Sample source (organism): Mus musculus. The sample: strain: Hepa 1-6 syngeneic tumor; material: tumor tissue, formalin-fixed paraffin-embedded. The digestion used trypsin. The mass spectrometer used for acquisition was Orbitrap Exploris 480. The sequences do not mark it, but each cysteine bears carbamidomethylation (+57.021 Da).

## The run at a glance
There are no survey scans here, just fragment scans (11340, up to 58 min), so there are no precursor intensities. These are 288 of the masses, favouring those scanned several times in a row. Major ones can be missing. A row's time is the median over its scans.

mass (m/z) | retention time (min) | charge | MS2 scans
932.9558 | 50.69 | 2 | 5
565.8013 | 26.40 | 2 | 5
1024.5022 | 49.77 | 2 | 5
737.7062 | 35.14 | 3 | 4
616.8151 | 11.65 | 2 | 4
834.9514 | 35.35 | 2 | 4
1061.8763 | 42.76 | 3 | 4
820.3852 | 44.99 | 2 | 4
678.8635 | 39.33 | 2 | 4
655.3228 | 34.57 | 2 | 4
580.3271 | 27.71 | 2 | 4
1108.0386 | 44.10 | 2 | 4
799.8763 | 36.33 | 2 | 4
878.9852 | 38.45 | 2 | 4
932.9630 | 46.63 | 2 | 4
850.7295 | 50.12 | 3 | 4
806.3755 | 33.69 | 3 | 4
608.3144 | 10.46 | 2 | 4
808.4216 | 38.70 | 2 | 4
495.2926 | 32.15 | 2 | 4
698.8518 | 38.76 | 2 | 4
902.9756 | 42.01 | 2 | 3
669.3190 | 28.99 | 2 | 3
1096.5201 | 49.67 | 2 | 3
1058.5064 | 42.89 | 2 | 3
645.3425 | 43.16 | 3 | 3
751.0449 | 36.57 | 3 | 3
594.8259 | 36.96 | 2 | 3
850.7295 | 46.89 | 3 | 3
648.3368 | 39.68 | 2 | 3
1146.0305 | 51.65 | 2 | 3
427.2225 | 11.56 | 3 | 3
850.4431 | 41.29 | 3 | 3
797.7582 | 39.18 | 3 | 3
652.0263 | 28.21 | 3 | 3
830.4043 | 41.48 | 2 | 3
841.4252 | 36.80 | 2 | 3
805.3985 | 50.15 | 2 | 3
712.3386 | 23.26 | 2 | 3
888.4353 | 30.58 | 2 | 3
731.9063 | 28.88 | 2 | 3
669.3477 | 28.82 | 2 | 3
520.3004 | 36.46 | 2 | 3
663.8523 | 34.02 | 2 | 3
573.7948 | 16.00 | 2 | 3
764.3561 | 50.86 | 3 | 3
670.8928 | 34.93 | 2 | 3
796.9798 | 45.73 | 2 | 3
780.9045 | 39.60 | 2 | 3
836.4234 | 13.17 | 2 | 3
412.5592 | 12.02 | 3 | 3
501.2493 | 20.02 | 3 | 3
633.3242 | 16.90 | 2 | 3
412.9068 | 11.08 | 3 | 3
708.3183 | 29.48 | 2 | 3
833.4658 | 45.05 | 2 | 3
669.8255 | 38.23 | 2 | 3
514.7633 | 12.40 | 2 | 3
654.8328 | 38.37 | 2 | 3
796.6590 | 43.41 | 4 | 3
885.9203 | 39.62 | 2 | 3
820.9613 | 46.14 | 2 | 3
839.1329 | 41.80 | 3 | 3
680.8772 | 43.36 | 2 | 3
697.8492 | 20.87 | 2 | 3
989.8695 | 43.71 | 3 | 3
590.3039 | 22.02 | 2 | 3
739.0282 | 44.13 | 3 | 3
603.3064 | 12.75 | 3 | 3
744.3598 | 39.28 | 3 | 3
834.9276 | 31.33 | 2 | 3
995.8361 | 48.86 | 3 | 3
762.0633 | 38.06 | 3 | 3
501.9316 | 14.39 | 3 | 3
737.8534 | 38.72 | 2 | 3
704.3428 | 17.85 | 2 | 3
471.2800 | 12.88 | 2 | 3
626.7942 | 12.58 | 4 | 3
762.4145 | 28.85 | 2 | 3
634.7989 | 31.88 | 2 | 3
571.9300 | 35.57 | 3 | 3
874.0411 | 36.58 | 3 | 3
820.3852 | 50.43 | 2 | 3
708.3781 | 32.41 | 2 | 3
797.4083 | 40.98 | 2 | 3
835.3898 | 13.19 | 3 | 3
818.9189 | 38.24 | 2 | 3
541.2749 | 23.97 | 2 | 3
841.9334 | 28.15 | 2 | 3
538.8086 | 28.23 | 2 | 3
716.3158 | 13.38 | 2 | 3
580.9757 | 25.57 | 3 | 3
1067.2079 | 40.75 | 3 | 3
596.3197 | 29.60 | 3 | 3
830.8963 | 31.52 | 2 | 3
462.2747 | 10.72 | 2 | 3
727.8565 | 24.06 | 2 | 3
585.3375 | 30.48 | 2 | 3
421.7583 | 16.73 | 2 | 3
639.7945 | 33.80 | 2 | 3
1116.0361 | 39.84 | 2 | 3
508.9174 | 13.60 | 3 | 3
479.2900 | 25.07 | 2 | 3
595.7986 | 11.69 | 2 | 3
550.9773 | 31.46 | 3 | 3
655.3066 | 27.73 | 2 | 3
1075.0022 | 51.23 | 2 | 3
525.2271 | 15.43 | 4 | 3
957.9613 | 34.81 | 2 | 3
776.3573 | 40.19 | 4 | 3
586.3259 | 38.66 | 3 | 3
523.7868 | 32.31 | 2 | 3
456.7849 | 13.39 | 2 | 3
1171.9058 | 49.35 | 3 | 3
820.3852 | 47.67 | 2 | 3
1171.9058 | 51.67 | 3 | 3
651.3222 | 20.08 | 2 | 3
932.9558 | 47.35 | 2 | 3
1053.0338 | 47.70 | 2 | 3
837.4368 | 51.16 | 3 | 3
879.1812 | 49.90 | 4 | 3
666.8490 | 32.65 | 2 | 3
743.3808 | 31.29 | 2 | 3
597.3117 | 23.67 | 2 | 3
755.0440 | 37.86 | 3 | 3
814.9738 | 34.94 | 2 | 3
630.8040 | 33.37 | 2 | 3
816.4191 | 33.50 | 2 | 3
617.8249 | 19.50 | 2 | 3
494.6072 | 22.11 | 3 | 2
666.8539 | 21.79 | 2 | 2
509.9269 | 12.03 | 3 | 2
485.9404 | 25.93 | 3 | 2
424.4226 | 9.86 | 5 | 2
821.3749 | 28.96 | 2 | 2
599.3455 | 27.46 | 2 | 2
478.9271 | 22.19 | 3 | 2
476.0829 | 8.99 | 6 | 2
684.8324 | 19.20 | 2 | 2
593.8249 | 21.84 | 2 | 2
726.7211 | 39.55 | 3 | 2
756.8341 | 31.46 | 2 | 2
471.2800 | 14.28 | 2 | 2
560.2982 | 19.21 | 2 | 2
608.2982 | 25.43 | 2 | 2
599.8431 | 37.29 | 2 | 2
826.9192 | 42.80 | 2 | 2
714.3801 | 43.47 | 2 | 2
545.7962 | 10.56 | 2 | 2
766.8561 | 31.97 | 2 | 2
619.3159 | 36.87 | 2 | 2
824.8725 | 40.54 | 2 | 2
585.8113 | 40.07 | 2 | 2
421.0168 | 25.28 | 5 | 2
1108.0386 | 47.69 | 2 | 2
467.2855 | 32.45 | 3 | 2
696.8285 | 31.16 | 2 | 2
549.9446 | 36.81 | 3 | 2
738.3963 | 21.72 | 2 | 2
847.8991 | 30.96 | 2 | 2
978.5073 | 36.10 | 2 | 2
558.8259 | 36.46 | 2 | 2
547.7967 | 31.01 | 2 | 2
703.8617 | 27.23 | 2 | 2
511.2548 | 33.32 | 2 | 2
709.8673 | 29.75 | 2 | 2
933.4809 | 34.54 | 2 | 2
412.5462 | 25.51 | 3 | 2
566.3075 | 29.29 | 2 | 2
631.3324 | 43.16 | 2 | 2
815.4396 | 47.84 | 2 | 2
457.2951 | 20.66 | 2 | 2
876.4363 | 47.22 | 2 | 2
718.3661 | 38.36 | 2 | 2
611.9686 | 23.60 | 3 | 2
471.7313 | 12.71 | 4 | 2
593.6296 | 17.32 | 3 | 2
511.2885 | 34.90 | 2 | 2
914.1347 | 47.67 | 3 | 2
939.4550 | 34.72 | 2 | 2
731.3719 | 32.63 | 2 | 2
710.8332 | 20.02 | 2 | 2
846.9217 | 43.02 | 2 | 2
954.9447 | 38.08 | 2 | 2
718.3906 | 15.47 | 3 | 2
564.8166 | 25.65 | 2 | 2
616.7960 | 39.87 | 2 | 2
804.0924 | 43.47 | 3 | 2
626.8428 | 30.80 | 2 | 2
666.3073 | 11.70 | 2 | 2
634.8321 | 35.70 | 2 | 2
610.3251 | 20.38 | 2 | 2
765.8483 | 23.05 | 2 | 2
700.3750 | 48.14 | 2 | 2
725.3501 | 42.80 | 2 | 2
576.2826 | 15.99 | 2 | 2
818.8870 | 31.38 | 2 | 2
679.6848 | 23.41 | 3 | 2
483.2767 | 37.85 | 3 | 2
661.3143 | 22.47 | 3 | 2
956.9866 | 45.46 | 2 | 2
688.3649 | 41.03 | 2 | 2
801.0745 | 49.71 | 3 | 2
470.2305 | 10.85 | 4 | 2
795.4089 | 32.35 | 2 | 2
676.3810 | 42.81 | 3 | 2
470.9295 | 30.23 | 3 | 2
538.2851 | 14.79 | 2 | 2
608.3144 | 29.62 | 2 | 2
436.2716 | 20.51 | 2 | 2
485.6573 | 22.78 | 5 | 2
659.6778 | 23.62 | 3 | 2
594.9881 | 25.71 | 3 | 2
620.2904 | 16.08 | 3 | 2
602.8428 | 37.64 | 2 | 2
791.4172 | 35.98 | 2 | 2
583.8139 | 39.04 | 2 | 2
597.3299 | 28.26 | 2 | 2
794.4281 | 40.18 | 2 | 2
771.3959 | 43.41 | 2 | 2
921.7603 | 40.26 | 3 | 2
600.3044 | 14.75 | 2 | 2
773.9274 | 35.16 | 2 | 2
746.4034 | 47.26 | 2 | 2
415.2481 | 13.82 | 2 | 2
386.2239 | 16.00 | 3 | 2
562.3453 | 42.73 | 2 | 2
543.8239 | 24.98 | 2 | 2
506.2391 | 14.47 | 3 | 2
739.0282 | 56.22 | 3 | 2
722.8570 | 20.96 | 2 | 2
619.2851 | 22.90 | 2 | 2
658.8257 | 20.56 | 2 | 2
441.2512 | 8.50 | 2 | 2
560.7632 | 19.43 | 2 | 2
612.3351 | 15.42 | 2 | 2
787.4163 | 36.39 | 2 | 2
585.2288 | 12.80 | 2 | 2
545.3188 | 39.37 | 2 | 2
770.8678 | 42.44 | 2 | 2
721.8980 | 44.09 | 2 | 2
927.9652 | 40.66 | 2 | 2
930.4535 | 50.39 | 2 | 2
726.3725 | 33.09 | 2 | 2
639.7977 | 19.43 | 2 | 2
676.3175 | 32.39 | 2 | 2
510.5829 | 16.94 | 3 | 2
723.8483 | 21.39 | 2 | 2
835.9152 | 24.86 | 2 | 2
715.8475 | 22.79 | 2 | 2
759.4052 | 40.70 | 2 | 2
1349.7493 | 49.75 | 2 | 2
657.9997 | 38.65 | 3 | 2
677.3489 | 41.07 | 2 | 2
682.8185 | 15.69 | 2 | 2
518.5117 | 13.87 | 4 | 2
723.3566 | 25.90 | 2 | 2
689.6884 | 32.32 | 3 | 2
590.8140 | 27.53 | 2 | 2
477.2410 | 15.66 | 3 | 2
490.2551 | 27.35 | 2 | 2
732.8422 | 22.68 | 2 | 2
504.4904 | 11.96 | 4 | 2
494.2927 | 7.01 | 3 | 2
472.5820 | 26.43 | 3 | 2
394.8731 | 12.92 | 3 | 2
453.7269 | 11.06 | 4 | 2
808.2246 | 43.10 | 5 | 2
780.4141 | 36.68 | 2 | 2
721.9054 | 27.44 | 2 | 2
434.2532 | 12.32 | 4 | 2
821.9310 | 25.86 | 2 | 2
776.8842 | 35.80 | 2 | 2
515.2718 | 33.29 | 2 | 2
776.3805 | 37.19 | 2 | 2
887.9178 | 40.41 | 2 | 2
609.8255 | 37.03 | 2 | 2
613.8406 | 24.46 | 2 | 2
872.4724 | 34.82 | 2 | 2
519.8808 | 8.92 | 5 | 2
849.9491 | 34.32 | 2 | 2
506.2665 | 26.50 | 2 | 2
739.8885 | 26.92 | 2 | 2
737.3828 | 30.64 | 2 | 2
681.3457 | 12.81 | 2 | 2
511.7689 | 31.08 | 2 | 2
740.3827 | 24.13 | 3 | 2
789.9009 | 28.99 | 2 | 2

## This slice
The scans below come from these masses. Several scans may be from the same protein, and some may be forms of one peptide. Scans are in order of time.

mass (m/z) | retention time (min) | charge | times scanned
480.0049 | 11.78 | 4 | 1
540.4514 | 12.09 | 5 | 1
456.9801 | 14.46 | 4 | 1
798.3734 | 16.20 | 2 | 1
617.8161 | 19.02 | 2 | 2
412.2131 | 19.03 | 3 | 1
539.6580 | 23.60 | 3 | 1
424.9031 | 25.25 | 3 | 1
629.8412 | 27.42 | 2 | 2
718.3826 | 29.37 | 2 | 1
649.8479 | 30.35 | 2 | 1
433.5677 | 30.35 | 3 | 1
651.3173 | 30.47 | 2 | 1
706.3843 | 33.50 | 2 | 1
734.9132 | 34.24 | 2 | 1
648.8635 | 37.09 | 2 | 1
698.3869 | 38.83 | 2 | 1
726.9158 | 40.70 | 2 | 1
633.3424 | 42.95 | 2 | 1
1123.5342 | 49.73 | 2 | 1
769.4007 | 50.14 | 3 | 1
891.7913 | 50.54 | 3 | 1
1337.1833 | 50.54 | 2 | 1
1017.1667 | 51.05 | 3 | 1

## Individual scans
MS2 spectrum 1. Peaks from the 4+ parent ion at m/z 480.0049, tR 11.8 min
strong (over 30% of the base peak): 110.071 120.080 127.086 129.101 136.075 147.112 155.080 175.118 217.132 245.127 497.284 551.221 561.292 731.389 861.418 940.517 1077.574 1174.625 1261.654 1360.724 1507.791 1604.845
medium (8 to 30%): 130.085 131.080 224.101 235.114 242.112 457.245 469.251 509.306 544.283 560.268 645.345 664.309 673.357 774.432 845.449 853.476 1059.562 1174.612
Explained peaks:
1174.625	y11+
1604.845	y15+
1077.574	y10+
1507.791	y14+
127.086	a2+
1360.724	y13+
1261.654	y12+
110.071	H immonium
940.517	y9+
217.132	internal PF-CO
129.101	y1-H2O+
120.080	F immonium
245.127	internal PF
147.112	y1+
155.080	b2+
242.112	b3+
130.085	y1-NH3+
224.101	b3-H2O+
1059.562	y10-H2O+
853.476	y8+
509.306	y5+
Putative IDs:
1) GPSAPFVSPHSSTRPPPAK	99%
Source protein: Nucleolar protein 1 (Nop2, E9QN31)

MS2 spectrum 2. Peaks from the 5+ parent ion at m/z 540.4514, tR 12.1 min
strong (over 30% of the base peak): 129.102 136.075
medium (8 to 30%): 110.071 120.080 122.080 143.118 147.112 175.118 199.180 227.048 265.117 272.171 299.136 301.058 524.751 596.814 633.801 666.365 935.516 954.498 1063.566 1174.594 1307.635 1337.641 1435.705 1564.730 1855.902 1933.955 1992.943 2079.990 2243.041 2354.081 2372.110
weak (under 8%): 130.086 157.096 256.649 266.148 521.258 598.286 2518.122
Explained peaks:
136.075	Y immonium
1063.566	y9+
2243.041	y18+
2354.081	y19-H2O+
110.071	H immonium
935.516	y8+
1855.902	y15+
2079.990	y17+
299.136	a2+
175.118	y1+
1992.943	y16+
1307.635	y11+
1435.705	y12+
596.814	y10++
272.171	y2+
1564.730	y13+
2372.110	y19+
1174.594	y10-H2O+
2518.122	y20-NH3+
Putative IDs:
1) YYEYSHYKEQDEQGPQQRPPR	99%
Source protein: Protein unc-93 homolog B1 (Unc93b1, Q8VCW4)

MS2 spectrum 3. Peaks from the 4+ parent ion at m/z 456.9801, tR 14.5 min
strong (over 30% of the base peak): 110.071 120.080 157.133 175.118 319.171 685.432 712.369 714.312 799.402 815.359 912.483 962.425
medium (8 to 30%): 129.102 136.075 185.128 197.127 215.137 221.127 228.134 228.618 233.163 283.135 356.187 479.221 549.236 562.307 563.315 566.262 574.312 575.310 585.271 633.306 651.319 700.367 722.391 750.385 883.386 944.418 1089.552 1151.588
Explained peaks:
815.359	y7+
120.080	F immonium
962.425	y8+
110.071	H immonium
714.312	y6+
175.118	y1+
157.133	a2+
319.171	y3+
585.271	y5+
750.385	b7+
651.319	b6+
722.391	a7+
633.306	b6-H2O+
185.128	b2+
228.618	y4++
944.418	y8-H2O+
Putative IDs:
1) ALQHSNVLFTEEHGSR	99%
Source protein: Collagen alpha-5(VI) chain (Col6a5, A6H584)

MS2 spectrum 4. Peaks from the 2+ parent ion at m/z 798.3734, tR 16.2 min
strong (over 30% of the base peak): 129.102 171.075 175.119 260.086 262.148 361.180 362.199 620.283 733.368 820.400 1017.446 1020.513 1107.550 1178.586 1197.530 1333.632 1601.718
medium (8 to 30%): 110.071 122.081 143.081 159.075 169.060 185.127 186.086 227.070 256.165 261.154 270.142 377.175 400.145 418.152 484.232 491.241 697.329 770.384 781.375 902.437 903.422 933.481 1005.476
Explained peaks:
1107.550	y10+
820.400	y7+
1020.513	y9+
129.102	y1-H2O+
620.283	y5+
733.368	y6+
1178.586	y11+
260.086	internal SGD
362.199	y3+
491.241	y4+
933.481	y8+
418.152	b5+
159.075	b2+
261.154	y2+
400.145	b5-H2O+
Putative IDs:
1) ASSGDASSLSIEETNK	99%
Source protein: U4/U6.U5 tri-snRNP-associated protein 1 (Sart1, Q9Z315)

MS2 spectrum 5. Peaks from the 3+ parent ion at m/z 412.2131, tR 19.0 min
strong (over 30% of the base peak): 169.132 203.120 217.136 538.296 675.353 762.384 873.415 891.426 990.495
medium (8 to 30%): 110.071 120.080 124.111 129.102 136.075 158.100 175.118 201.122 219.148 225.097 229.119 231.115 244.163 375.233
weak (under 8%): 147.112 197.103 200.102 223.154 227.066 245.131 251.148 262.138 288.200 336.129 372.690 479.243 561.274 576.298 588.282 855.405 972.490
Explained peaks:
762.384	y6+
891.426	y7+
538.296	y4+
675.353	y5+
203.120	internal MV-CO
217.136	a2+
873.415	y7-H2O+
990.495	y8+
110.071	H immonium
375.233	y3+
175.118	y1+
201.122	internal SL
225.097	internal SH
136.075	Y immonium
229.119	internal VE
231.115	internal MV
561.274	y9++
245.131	b2+
972.490	y8-H2O+
288.200	y2+
197.103	internal SH-CO
372.690	y6-H2O++
Putative IDs:
1) LMVESHYSLR	99%
Source protein: Galactokinase (Galk1, Q9R0N0)

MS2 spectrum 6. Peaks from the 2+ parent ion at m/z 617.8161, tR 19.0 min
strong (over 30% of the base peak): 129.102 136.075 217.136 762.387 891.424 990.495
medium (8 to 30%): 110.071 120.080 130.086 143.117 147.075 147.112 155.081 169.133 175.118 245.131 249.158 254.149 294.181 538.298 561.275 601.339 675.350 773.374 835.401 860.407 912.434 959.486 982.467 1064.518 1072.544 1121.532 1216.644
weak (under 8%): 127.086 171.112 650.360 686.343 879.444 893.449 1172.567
The same neutral mass as scan 5, at another charge and at about the same time. The peaks in common include scan 5's b2+, y1+, y4+, y5+, y6+, y7+, y8+ and y9++.
Explained peaks:
990.495	y8+
891.424	y7+
762.387	y6+
136.075	Y immonium
217.136	a2+
245.131	b2+
675.350	y5+
175.118	y1+
110.071	H immonium
538.298	y4+
561.275	y9++
860.407	b7+
1121.532	y9+
Putative IDs:
1) LMVESHYSLR	99%
Source protein: Galactokinase (Galk1, Q9R0N0)

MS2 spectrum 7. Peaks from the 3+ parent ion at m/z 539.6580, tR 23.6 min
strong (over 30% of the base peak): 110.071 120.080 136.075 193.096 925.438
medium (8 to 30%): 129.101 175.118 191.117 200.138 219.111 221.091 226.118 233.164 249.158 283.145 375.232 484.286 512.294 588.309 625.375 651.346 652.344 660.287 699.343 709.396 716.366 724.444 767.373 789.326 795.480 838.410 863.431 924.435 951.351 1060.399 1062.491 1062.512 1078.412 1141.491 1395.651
Explained peaks:
110.071	H immonium
175.118	y1+
709.396	b7+
625.375	y5+
724.444	y6+
795.480	y7+
484.286	b5+
512.294	y4+
200.138	b2+
Putative IDs:
1) KAQGVPQIAVLVTHR	99%
Source protein: Collagen alpha-5(VI) chain (Col6a5, A6H584)

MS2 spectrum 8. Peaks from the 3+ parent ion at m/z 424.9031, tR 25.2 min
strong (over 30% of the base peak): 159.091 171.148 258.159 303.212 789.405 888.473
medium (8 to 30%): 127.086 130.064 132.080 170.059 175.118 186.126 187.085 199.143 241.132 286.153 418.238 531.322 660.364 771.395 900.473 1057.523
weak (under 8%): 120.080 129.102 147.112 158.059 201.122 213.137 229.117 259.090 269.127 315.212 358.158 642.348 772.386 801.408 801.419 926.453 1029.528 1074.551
Explained peaks:
789.405	y6+
303.212	y2+
171.148	a2+
888.473	y7+
258.159	internal VW-CO
159.091	W immonium
660.364	y5+
175.118	y1+
286.153	internal VW
771.395	y6-H2O+
1057.523	y8-NH3+
199.143	b2+
531.322	y4+
418.238	y3+
1074.551	y8+
772.386	y6-NH3+
201.122	internal VE-CO
229.117	internal VE
642.348	y5-H2O+
259.090	internal EE
358.158	internal VEE
Putative IDs:
1) VVWVEEIDKR	50%
2) VVWVEELDKR	50%
Mass alone cannot separate the I and L versions.
Source protein: ATP-dependent RNA helicase DDX3X (Ddx3x, Q62167) (or a close relative)

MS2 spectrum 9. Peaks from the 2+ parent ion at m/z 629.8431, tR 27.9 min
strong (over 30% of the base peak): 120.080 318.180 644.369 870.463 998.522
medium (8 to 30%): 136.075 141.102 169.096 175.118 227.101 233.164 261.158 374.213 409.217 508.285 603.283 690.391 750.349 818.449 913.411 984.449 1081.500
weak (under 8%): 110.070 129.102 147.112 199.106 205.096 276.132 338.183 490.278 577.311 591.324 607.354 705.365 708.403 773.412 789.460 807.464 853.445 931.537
Explained peaks:
870.463	y8+
644.369	y6+
998.522	y10+
318.180	b3+
120.080	F immonium
233.164	a2+
261.158	b2+
175.118	y1+
169.096	internal AP
141.102	internal AP-CO
227.101	internal PE
773.412	y7+
199.106	internal PE-CO
205.096	internal FG
276.132	internal FGA
853.445	y8-NH3+
Putative IDs:
1) LFGAPEPSTIAR	99%
Source protein: La-related protein 1 (Larp1, Q6ZQ58)

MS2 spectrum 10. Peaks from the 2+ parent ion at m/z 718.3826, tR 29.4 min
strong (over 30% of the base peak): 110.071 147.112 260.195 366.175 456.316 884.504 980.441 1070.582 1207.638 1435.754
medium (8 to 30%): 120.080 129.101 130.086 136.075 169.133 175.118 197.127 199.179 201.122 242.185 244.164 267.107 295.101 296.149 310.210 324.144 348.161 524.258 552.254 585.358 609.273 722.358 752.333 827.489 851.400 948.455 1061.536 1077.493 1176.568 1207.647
Explained peaks:
1435.754	precursor+
884.504	y8+
366.175	b3+
1070.582	y9+
110.071	H immonium
456.316	y4+
980.441	b8+
260.195	y2+
147.112	y1+
129.101	y1-H2O+
851.400	b7+
1176.568	b10+
1077.493	b9+
324.144	internal HW
130.086	y1-NH3+
267.107	internal EH
296.149	internal HW-CO
722.358	b6+
524.258	a4+
552.254	b4+
609.273	b5+
348.161	b3-H2O+
197.127	internal PV
201.122	a2+
169.133	internal PV-CO
310.210	internal PVL
585.358	y5+
242.185	y2-H2O+
827.489	y7+
1207.647	y10+
Putative IDs:
1) VEHWGLEEPVLK	99%
Source protein: H-2 class II histocompatibility antigen, A-B alpha chain (H2-Aa, P14434) (or a close relative)

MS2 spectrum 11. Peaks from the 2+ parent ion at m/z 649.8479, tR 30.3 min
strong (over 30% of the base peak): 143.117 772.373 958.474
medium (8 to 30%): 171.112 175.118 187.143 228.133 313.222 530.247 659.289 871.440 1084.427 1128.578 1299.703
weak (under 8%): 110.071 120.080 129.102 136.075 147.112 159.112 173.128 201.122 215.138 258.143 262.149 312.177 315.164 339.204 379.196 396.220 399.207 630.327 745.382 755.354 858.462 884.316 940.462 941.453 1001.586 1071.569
Explained peaks:
958.474	y8+
772.373	y6+
143.117	a2+
871.440	y7+
659.289	y5+
228.133	b3+
1128.578	y10+
530.247	y4+
171.112	b2+
175.118	y1+
201.122	internal IS
173.128	internal IS-CO
399.207	y3+
941.453	y8-NH3+
258.143	internal GIS
312.177	y2+
110.071	H immonium
940.462	y8-H2O+
Putative IDs:
1) GLGISVLEMSHR	99%
Source protein: Phosphoserine aminotransferase (Psat1, Q99K85)

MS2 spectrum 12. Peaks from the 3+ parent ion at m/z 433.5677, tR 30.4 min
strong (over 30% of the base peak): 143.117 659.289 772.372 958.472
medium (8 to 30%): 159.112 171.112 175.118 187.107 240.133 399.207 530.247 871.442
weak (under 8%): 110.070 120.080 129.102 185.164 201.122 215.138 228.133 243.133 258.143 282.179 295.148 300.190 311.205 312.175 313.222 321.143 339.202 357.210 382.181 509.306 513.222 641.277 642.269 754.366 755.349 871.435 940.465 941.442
Same neutral mass as scan 11, in a different charge state and at about the same time. Shared peaks include scan 11's y1+, y2+, y3+, y4+, y5+, y6+, y7+ and y8+.
Explained peaks:
143.117	a2+
772.372	y6+
659.289	y5+
958.472	y8+
530.247	y4+
171.112	b2+
159.112	internal SV-CO
871.442	y7+
175.118	y1+
399.207	y3+
240.133	internal GIS-H2O
187.107	internal SV
258.143	internal GIS
228.133	b3+
641.277	y5-H2O+
755.349	y6-NH3+
243.133	internal LE
312.175	y2+
215.138	internal LE-CO
941.442	y8-NH3+
642.269	y5-NH3+
300.190	internal ISV
509.306	b6-H2O+
110.070	H immonium
282.179	internal ISV-H2O
295.148	y2-NH3+
321.143	y5-H2O++
357.210	internal GISV
754.366	y6-H2O+
940.465	y8-H2O+
201.122	internal IS
382.181	y3-NH3+
513.222	y4-NH3+
Putative IDs:
1) GLGISVLEMSHR	99%
Source protein: Phosphoserine aminotransferase (Psat1, Q99K85)

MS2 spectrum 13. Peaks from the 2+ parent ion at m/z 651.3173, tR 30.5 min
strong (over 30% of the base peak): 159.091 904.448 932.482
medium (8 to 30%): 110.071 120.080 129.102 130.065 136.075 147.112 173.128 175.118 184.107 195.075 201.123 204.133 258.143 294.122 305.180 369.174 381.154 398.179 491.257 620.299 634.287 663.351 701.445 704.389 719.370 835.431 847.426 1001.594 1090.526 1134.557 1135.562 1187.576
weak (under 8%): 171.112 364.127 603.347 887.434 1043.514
Explained peaks:
904.448	y8+
159.091	W immonium
1090.526	y9+
1187.576	y10+
491.257	y4+
305.180	y3+
620.299	y5+
129.102	y1-H2O+
204.133	y2+
719.370	y6+
398.179	b3+
381.154	b3-NH3+
147.112	y1+
195.075	b2-NH3+
184.107	a2+
847.426	y7+
Putative IDs:
1) NPWGQVEWTGK	99%
Source protein: Calpain-2 catalytic subunit (Capn2, O08529)

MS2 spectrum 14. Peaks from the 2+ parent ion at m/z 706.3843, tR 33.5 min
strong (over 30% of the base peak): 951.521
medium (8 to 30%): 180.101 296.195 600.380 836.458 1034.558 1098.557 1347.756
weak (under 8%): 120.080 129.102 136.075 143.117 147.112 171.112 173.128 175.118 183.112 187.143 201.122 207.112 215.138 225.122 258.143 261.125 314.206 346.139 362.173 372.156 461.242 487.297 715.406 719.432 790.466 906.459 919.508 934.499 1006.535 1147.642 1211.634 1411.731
Explained peaks:
951.521	y7+
1034.558	y8-CH4SO+
296.195	b3-H2O+
1098.557	y8+
1147.642	y9-CH4SO+
201.122	b2+
183.112	b2-H2O+
173.128	a2+
261.125	internal IM[+15.9949]
314.206	b3+
461.242	b4+
258.143	internal KE
136.075	Y immonium
147.112	y1+
1211.634	y9+
934.499	y7-NH3+
129.102	y1-H2O+
Putative IDs:
1) ISIM[+15.9949]KERDLYK	90%
Source protein: EF-hand calcium-binding domain-containing protein 3 (Efcab3, Q80X60)

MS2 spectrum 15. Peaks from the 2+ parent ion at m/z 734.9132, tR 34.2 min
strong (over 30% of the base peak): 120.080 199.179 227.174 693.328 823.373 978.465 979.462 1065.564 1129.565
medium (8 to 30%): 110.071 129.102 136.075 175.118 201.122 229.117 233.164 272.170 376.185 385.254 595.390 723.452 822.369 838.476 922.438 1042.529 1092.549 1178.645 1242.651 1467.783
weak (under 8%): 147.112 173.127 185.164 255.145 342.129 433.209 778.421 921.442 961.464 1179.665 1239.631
Explained peaks:
1065.564	y10-CH4SO+
199.179	a2+
1129.565	y10+
227.174	b2+
595.390	y5+
385.254	y3+
175.118	y1+
723.452	y6+
1178.645	y11-CH4SO+
1242.651	y11+
838.476	y7+
1042.529	y9+
Putative IDs:
1) LLISGM[+15.9949]DQPLPLR	98%
Source protein: Stimulator of interferon genes protein (Sting1, Q3TBT3)
Likely co-fragmented peptide: LDFIGVEGSNYPR, charge 2, m/z 733.87; its peaks: b2+ 229.117, y2+ 272.170, b3+ 376.185, y6+ 693.328, y7+ 822.369, y8+ 921.442, y9+ 978.465

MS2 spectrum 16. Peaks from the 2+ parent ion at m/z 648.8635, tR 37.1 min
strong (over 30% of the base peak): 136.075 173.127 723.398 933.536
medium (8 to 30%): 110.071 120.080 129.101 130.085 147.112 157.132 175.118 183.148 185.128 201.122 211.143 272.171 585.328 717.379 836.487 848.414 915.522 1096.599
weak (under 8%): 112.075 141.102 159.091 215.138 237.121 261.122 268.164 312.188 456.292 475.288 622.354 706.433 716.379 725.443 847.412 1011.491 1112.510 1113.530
Explained peaks:
136.075	Y immonium
933.536	y8+
173.127	a2+
723.398	y6+
201.122	b2+
120.080	F immonium
836.487	y7+
183.148	internal PL-CO
915.522	y8-H2O+
129.101	y1-H2O+
211.143	internal PL
147.112	y1+
1096.599	y9+
130.085	y1-NH3+
475.288	y4+
215.138	internal LT
622.354	y5+
312.188	internal PLT
261.122	internal YP
Putative IDs:
1) SLYPLTFTQVK	99%
Source protein: Beta-galactosidase (Glb1, P23780)

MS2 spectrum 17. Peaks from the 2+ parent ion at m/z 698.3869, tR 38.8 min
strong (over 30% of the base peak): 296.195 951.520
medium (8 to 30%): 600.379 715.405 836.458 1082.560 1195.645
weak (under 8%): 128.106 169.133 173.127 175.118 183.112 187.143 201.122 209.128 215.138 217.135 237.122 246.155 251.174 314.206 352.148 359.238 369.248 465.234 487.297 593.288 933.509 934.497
Relative to scan 14, the neutral mass is about 15.99 Da lighter. Shared peaks include that scan's b2+, b3+ and y7+. Moved by the same mass: scan 14's y8+ to 1082.560, y9+ to 1195.645.
Explained peaks:
951.520	y7+
296.195	b3-H2O+
1082.560	y8+
1195.645	y9+
201.122	b2+
183.112	b2-H2O+
173.127	a2+
314.206	b3+
934.497	y7-NH3+
933.509	y7-H2O+
Putative IDs:
1) ISIMKERDLYK	90%
Source protein: EF-hand calcium-binding domain-containing protein 3 (Efcab3, Q80X60)

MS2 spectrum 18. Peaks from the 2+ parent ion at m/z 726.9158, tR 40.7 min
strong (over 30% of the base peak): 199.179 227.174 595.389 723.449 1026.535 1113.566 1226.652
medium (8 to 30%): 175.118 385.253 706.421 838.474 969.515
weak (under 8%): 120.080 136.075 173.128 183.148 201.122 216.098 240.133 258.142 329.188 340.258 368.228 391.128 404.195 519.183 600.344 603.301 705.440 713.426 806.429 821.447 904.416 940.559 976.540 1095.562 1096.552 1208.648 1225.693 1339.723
Relative to scan 15, this peptide measures about 15.99 Da lighter. Recurring here: that scan's b2+, y1+, y3+, y5+, y6+ and y7+. Shifted by that mass: that scan's y9+ to 1026.535, y10+ to 1113.566, y11+ to 1226.652.
Explained peaks:
1113.566	y10+
199.179	a2+
1226.652	y11+
227.174	b2+
1026.535	y9+
723.449	y6+
595.389	y5+
385.253	y3+
838.474	y7+
969.515	y8+
175.118	y1+
706.421	y6-NH3+
201.122	internal IS
368.228	y3-NH3+
1339.723	y12+
258.142	internal ISG
173.128	internal IS-CO
240.133	internal ISG-H2O
1208.648	y11-H2O+
391.128	internal SGMD
340.258	b3+
1095.562	y10-H2O+
821.447	y7-NH3+
Putative IDs:
1) LLISGMDQPLPLR	99%
Source protein: Stimulator of interferon genes protein (Sting1, Q3TBT3)

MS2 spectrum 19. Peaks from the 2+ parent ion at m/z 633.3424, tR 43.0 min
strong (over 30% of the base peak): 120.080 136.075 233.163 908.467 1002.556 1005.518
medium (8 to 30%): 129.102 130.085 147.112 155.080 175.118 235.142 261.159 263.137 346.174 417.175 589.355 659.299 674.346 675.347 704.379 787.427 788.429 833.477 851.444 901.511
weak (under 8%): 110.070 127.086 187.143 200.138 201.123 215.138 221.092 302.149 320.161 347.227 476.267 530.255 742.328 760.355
Explained peaks:
1005.518	y9+
120.080	F immonium
908.467	y8+
233.163	a2+
851.444	y7+
155.080	internal PG
417.175	internal PGFD
147.112	y1+
129.102	y1-H2O+
659.299	internal PGFDLE
261.159	b2+
704.379	y6+
130.085	y1-NH3+
589.355	y5+
347.227	y3+
201.123	internal TV
530.255	internal PGFDL
127.086	internal PG-CO
476.267	y4+
302.149	internal FPG
Putative IDs:
1) LFPGFDLETVK	99%
Source protein: Asparagine synthetase [glutamine-hydrolyzing] (Asns, Q61024)

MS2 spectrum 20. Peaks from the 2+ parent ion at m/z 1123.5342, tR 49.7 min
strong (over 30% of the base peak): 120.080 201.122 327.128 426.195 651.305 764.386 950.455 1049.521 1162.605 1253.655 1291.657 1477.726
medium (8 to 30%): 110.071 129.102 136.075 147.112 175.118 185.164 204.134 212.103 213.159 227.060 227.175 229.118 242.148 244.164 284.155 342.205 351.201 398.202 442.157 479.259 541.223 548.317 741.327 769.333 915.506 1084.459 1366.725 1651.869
Explained peaks:
950.455	y10+
1477.726	y14+
1049.521	y11+
327.128	internal DPN
120.080	F immonium
651.305	y7+
764.386	y8+
1291.657	y13+
426.195	internal PNDV
201.122	a2+
1162.605	y12+
769.333	b7+
479.259	y5+
351.201	y3+
229.118	b2+
212.103	internal PN
147.112	y1+
204.134	y2+
129.102	y1-H2O+
185.164	internal IV-CO
442.157	internal DPND
213.159	internal IV
1084.459	b9+
Putative IDs:
1) DLDPNDVWEIVGELGDGAFGK	99%
Source protein: Serine/threonine-protein kinase 10 (Stk10, O55098)

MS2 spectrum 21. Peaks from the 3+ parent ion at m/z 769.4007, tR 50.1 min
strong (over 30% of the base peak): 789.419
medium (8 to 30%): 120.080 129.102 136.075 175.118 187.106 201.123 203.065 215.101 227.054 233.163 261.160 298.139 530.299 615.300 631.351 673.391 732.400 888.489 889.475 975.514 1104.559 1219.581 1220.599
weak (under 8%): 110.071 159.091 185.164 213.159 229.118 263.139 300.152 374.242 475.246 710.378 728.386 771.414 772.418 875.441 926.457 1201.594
Explained peaks:
789.419	y7+
120.080	F immonium
975.514	y9+
298.139	b3-H2O+
631.351	y5+
175.118	y1+
261.160	internal IF
732.400	y6+
201.123	internal SL
1219.581	y11+
233.163	internal IF-CO
888.489	y8+
187.106	internal SV
215.101	internal VD
203.065	b2+
1104.559	y10+
615.300	b6+
530.299	y4+
374.242	internal LIF
728.386	b7+
185.164	internal LV-CO
1201.594	y11-H2O+
229.118	internal DL
300.152	internal LAD
710.378	b7-H2O+
875.441	b8+
771.414	y7-H2O+
213.159	internal LV
Putative IDs:
1) DSLADLIFLVDESVGTTQNLR	99%
Source protein: Collagen alpha-5(VI) chain (Col6a5, A6H584)

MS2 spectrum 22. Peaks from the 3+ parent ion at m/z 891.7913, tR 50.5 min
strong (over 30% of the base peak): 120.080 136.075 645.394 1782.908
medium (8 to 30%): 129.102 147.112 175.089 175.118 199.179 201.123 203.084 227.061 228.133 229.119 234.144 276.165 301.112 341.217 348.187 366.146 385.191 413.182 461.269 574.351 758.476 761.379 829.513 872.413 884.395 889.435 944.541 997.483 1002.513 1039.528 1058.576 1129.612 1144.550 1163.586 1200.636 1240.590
Explained peaks:
120.080	F immonium
136.075	Y immonium
645.394	y6+
461.269	y4+
1129.612	y11+
348.187	y3+
997.483	b8+
366.146	b3+
574.351	y5+
758.476	y7+
1200.636	y12+
829.513	y8+
203.084	b2+
228.133	internal NL
1240.590	b10-NH3+
234.144	y2+
1144.550	b9+
229.119	internal LD
201.123	internal LD-CO
1058.576	y10+
341.217	internal LLN
175.089	a2+
944.541	y9+
147.112	y1+
301.112	internal AND
129.102	y1-H2O+
884.395	b7+
Putative IDs:
1) MAYYLQNLFLDTAANDAIALLNSK	99%
Source protein: T-cell-specific guanine nucleotide triphosphate-binding protein 1 (Tgtp1, Q62293)

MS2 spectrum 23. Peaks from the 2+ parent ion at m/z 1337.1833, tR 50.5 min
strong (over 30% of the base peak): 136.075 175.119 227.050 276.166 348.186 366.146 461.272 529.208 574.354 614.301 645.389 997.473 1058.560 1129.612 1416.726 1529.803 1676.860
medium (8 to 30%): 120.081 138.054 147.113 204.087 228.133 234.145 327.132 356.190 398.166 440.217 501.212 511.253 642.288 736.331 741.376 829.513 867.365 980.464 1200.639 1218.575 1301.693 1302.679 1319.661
The same neutral mass as scan 22, at another charge and at about the same time. Shared peaks include that scan's y3+, y4+, y5+, y6+, y8+, y10+, y11+ and y12+.
Explained peaks:
366.146	b3+
1416.726	y14+
136.075	Y immonium
645.389	y6+
1529.803	y15+
461.272	y4+
1676.860	y16+
348.186	y3+
1129.612	y11+
574.354	y5+
529.208	b4+
997.473	b8+
1058.560	y10+
614.301	a5+
1301.693	y13+
1200.639	y12+
829.513	y8+
867.365	b7-NH3+
327.132	internal YY
147.113	y1+
642.288	b5+
980.464	b8-NH3+
511.253	internal AYYL
234.145	y2+
120.081	F immonium
440.217	internal YYL
228.133	internal NL
501.212	a4+
398.166	internal AYY
356.190	internal LQN
Putative IDs:
1) MAYYLQNLFLDTAANDAIALLNSK	99%
Source protein: T-cell-specific guanine nucleotide triphosphate-binding protein 1 (Tgtp1, Q62293)

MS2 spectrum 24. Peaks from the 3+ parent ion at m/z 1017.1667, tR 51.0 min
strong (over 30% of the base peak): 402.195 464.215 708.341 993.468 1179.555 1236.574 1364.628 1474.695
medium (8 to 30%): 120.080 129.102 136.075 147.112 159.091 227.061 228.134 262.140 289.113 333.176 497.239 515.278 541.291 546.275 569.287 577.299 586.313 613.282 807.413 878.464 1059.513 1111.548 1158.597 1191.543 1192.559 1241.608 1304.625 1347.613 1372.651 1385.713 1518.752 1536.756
Explained peaks:
1236.574	y11+
993.468	y9+
1179.555	y10+
464.215	y4+
1364.628	y12+
402.195	b4+
708.341	y6+
577.299	y5+
289.113	b3+
333.176	y3+
807.413	y7+
586.313	b6+
159.091	W immonium
1347.613	y12-NH3+
262.140	y2+
515.278	b5+
129.102	y1-H2O+
147.112	y1+
228.134	internal NL
497.239	y9++
569.287	b6-NH3+
Putative IDs:
1) SSNLLAVETASLEEQLQGWGEVMLMADK	99%
Source protein: ADP-ribosylation factor-like protein 6-interacting protein 1 (Arl6ip1, Q9JKW0)

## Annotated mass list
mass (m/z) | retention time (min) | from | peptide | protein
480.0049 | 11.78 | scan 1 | GPSAPFVSPHSSTRPPPAK | Nop2
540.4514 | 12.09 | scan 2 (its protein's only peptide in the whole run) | YYEYSHYKEQDEQGPQQRPPR | Unc93b1 (rests on one peptide)
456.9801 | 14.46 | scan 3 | ALQHSNVLFTEEHGSR | Col6a5
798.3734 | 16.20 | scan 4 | ASSGDASSLSIEETNK | Sart1
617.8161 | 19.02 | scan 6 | LMVESHYSLR | Galk1
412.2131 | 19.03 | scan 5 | LMVESHYSLR | Galk1
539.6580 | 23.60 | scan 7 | KAQGVPQIAVLVTHR | Col6a5
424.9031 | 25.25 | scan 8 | VVWVEEIDKR (I or L uncertain) | Ddx3x (or a close relative)
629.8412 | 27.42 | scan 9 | LFGAPEPSTIAR | Larp1
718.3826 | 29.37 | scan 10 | VEHWGLEEPVLK | H2-Aa (or a close relative)
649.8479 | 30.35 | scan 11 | GLGISVLEMSHR | Psat1
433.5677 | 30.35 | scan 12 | GLGISVLEMSHR | Psat1
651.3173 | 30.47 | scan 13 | NPWGQVEWTGK | Capn2
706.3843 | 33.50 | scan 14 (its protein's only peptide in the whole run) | ISIM[+15.9949]KERDLYK | Efcab3 (rests on one peptide)
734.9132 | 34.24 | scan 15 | LLISGM[+15.9949]DQPLPLR | Sting1
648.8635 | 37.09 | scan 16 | SLYPLTFTQVK | Glb1
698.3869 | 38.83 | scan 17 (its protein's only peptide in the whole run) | ISIMKERDLYK | Efcab3 (rests on one peptide)
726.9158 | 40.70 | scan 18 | LLISGMDQPLPLR | Sting1
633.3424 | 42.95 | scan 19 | LFPGFDLETVK | Asns
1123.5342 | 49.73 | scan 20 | DLDPNDVWEIVGELGDGAFGK | Stk10
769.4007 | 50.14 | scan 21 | DSLADLIFLVDESVGTTQNLR | Col6a5
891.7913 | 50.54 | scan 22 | MAYYLQNLFLDTAANDAIALLNSK | Tgtp1
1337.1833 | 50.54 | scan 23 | MAYYLQNLFLDTAANDAIALLNSK | Tgtp1
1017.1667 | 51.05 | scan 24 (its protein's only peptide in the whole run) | SSNLLAVETASLEEQLQGWGEVMLMADK | Arl6ip1 (rests on one peptide)

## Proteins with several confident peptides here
- Scans 3, 7 and 21: 3 peptides of Collagen alpha-5(VI) chain (Col6a5, A6H584). These scans cover residues 264-284, 366-380 and 928-943 of its 2640 residues.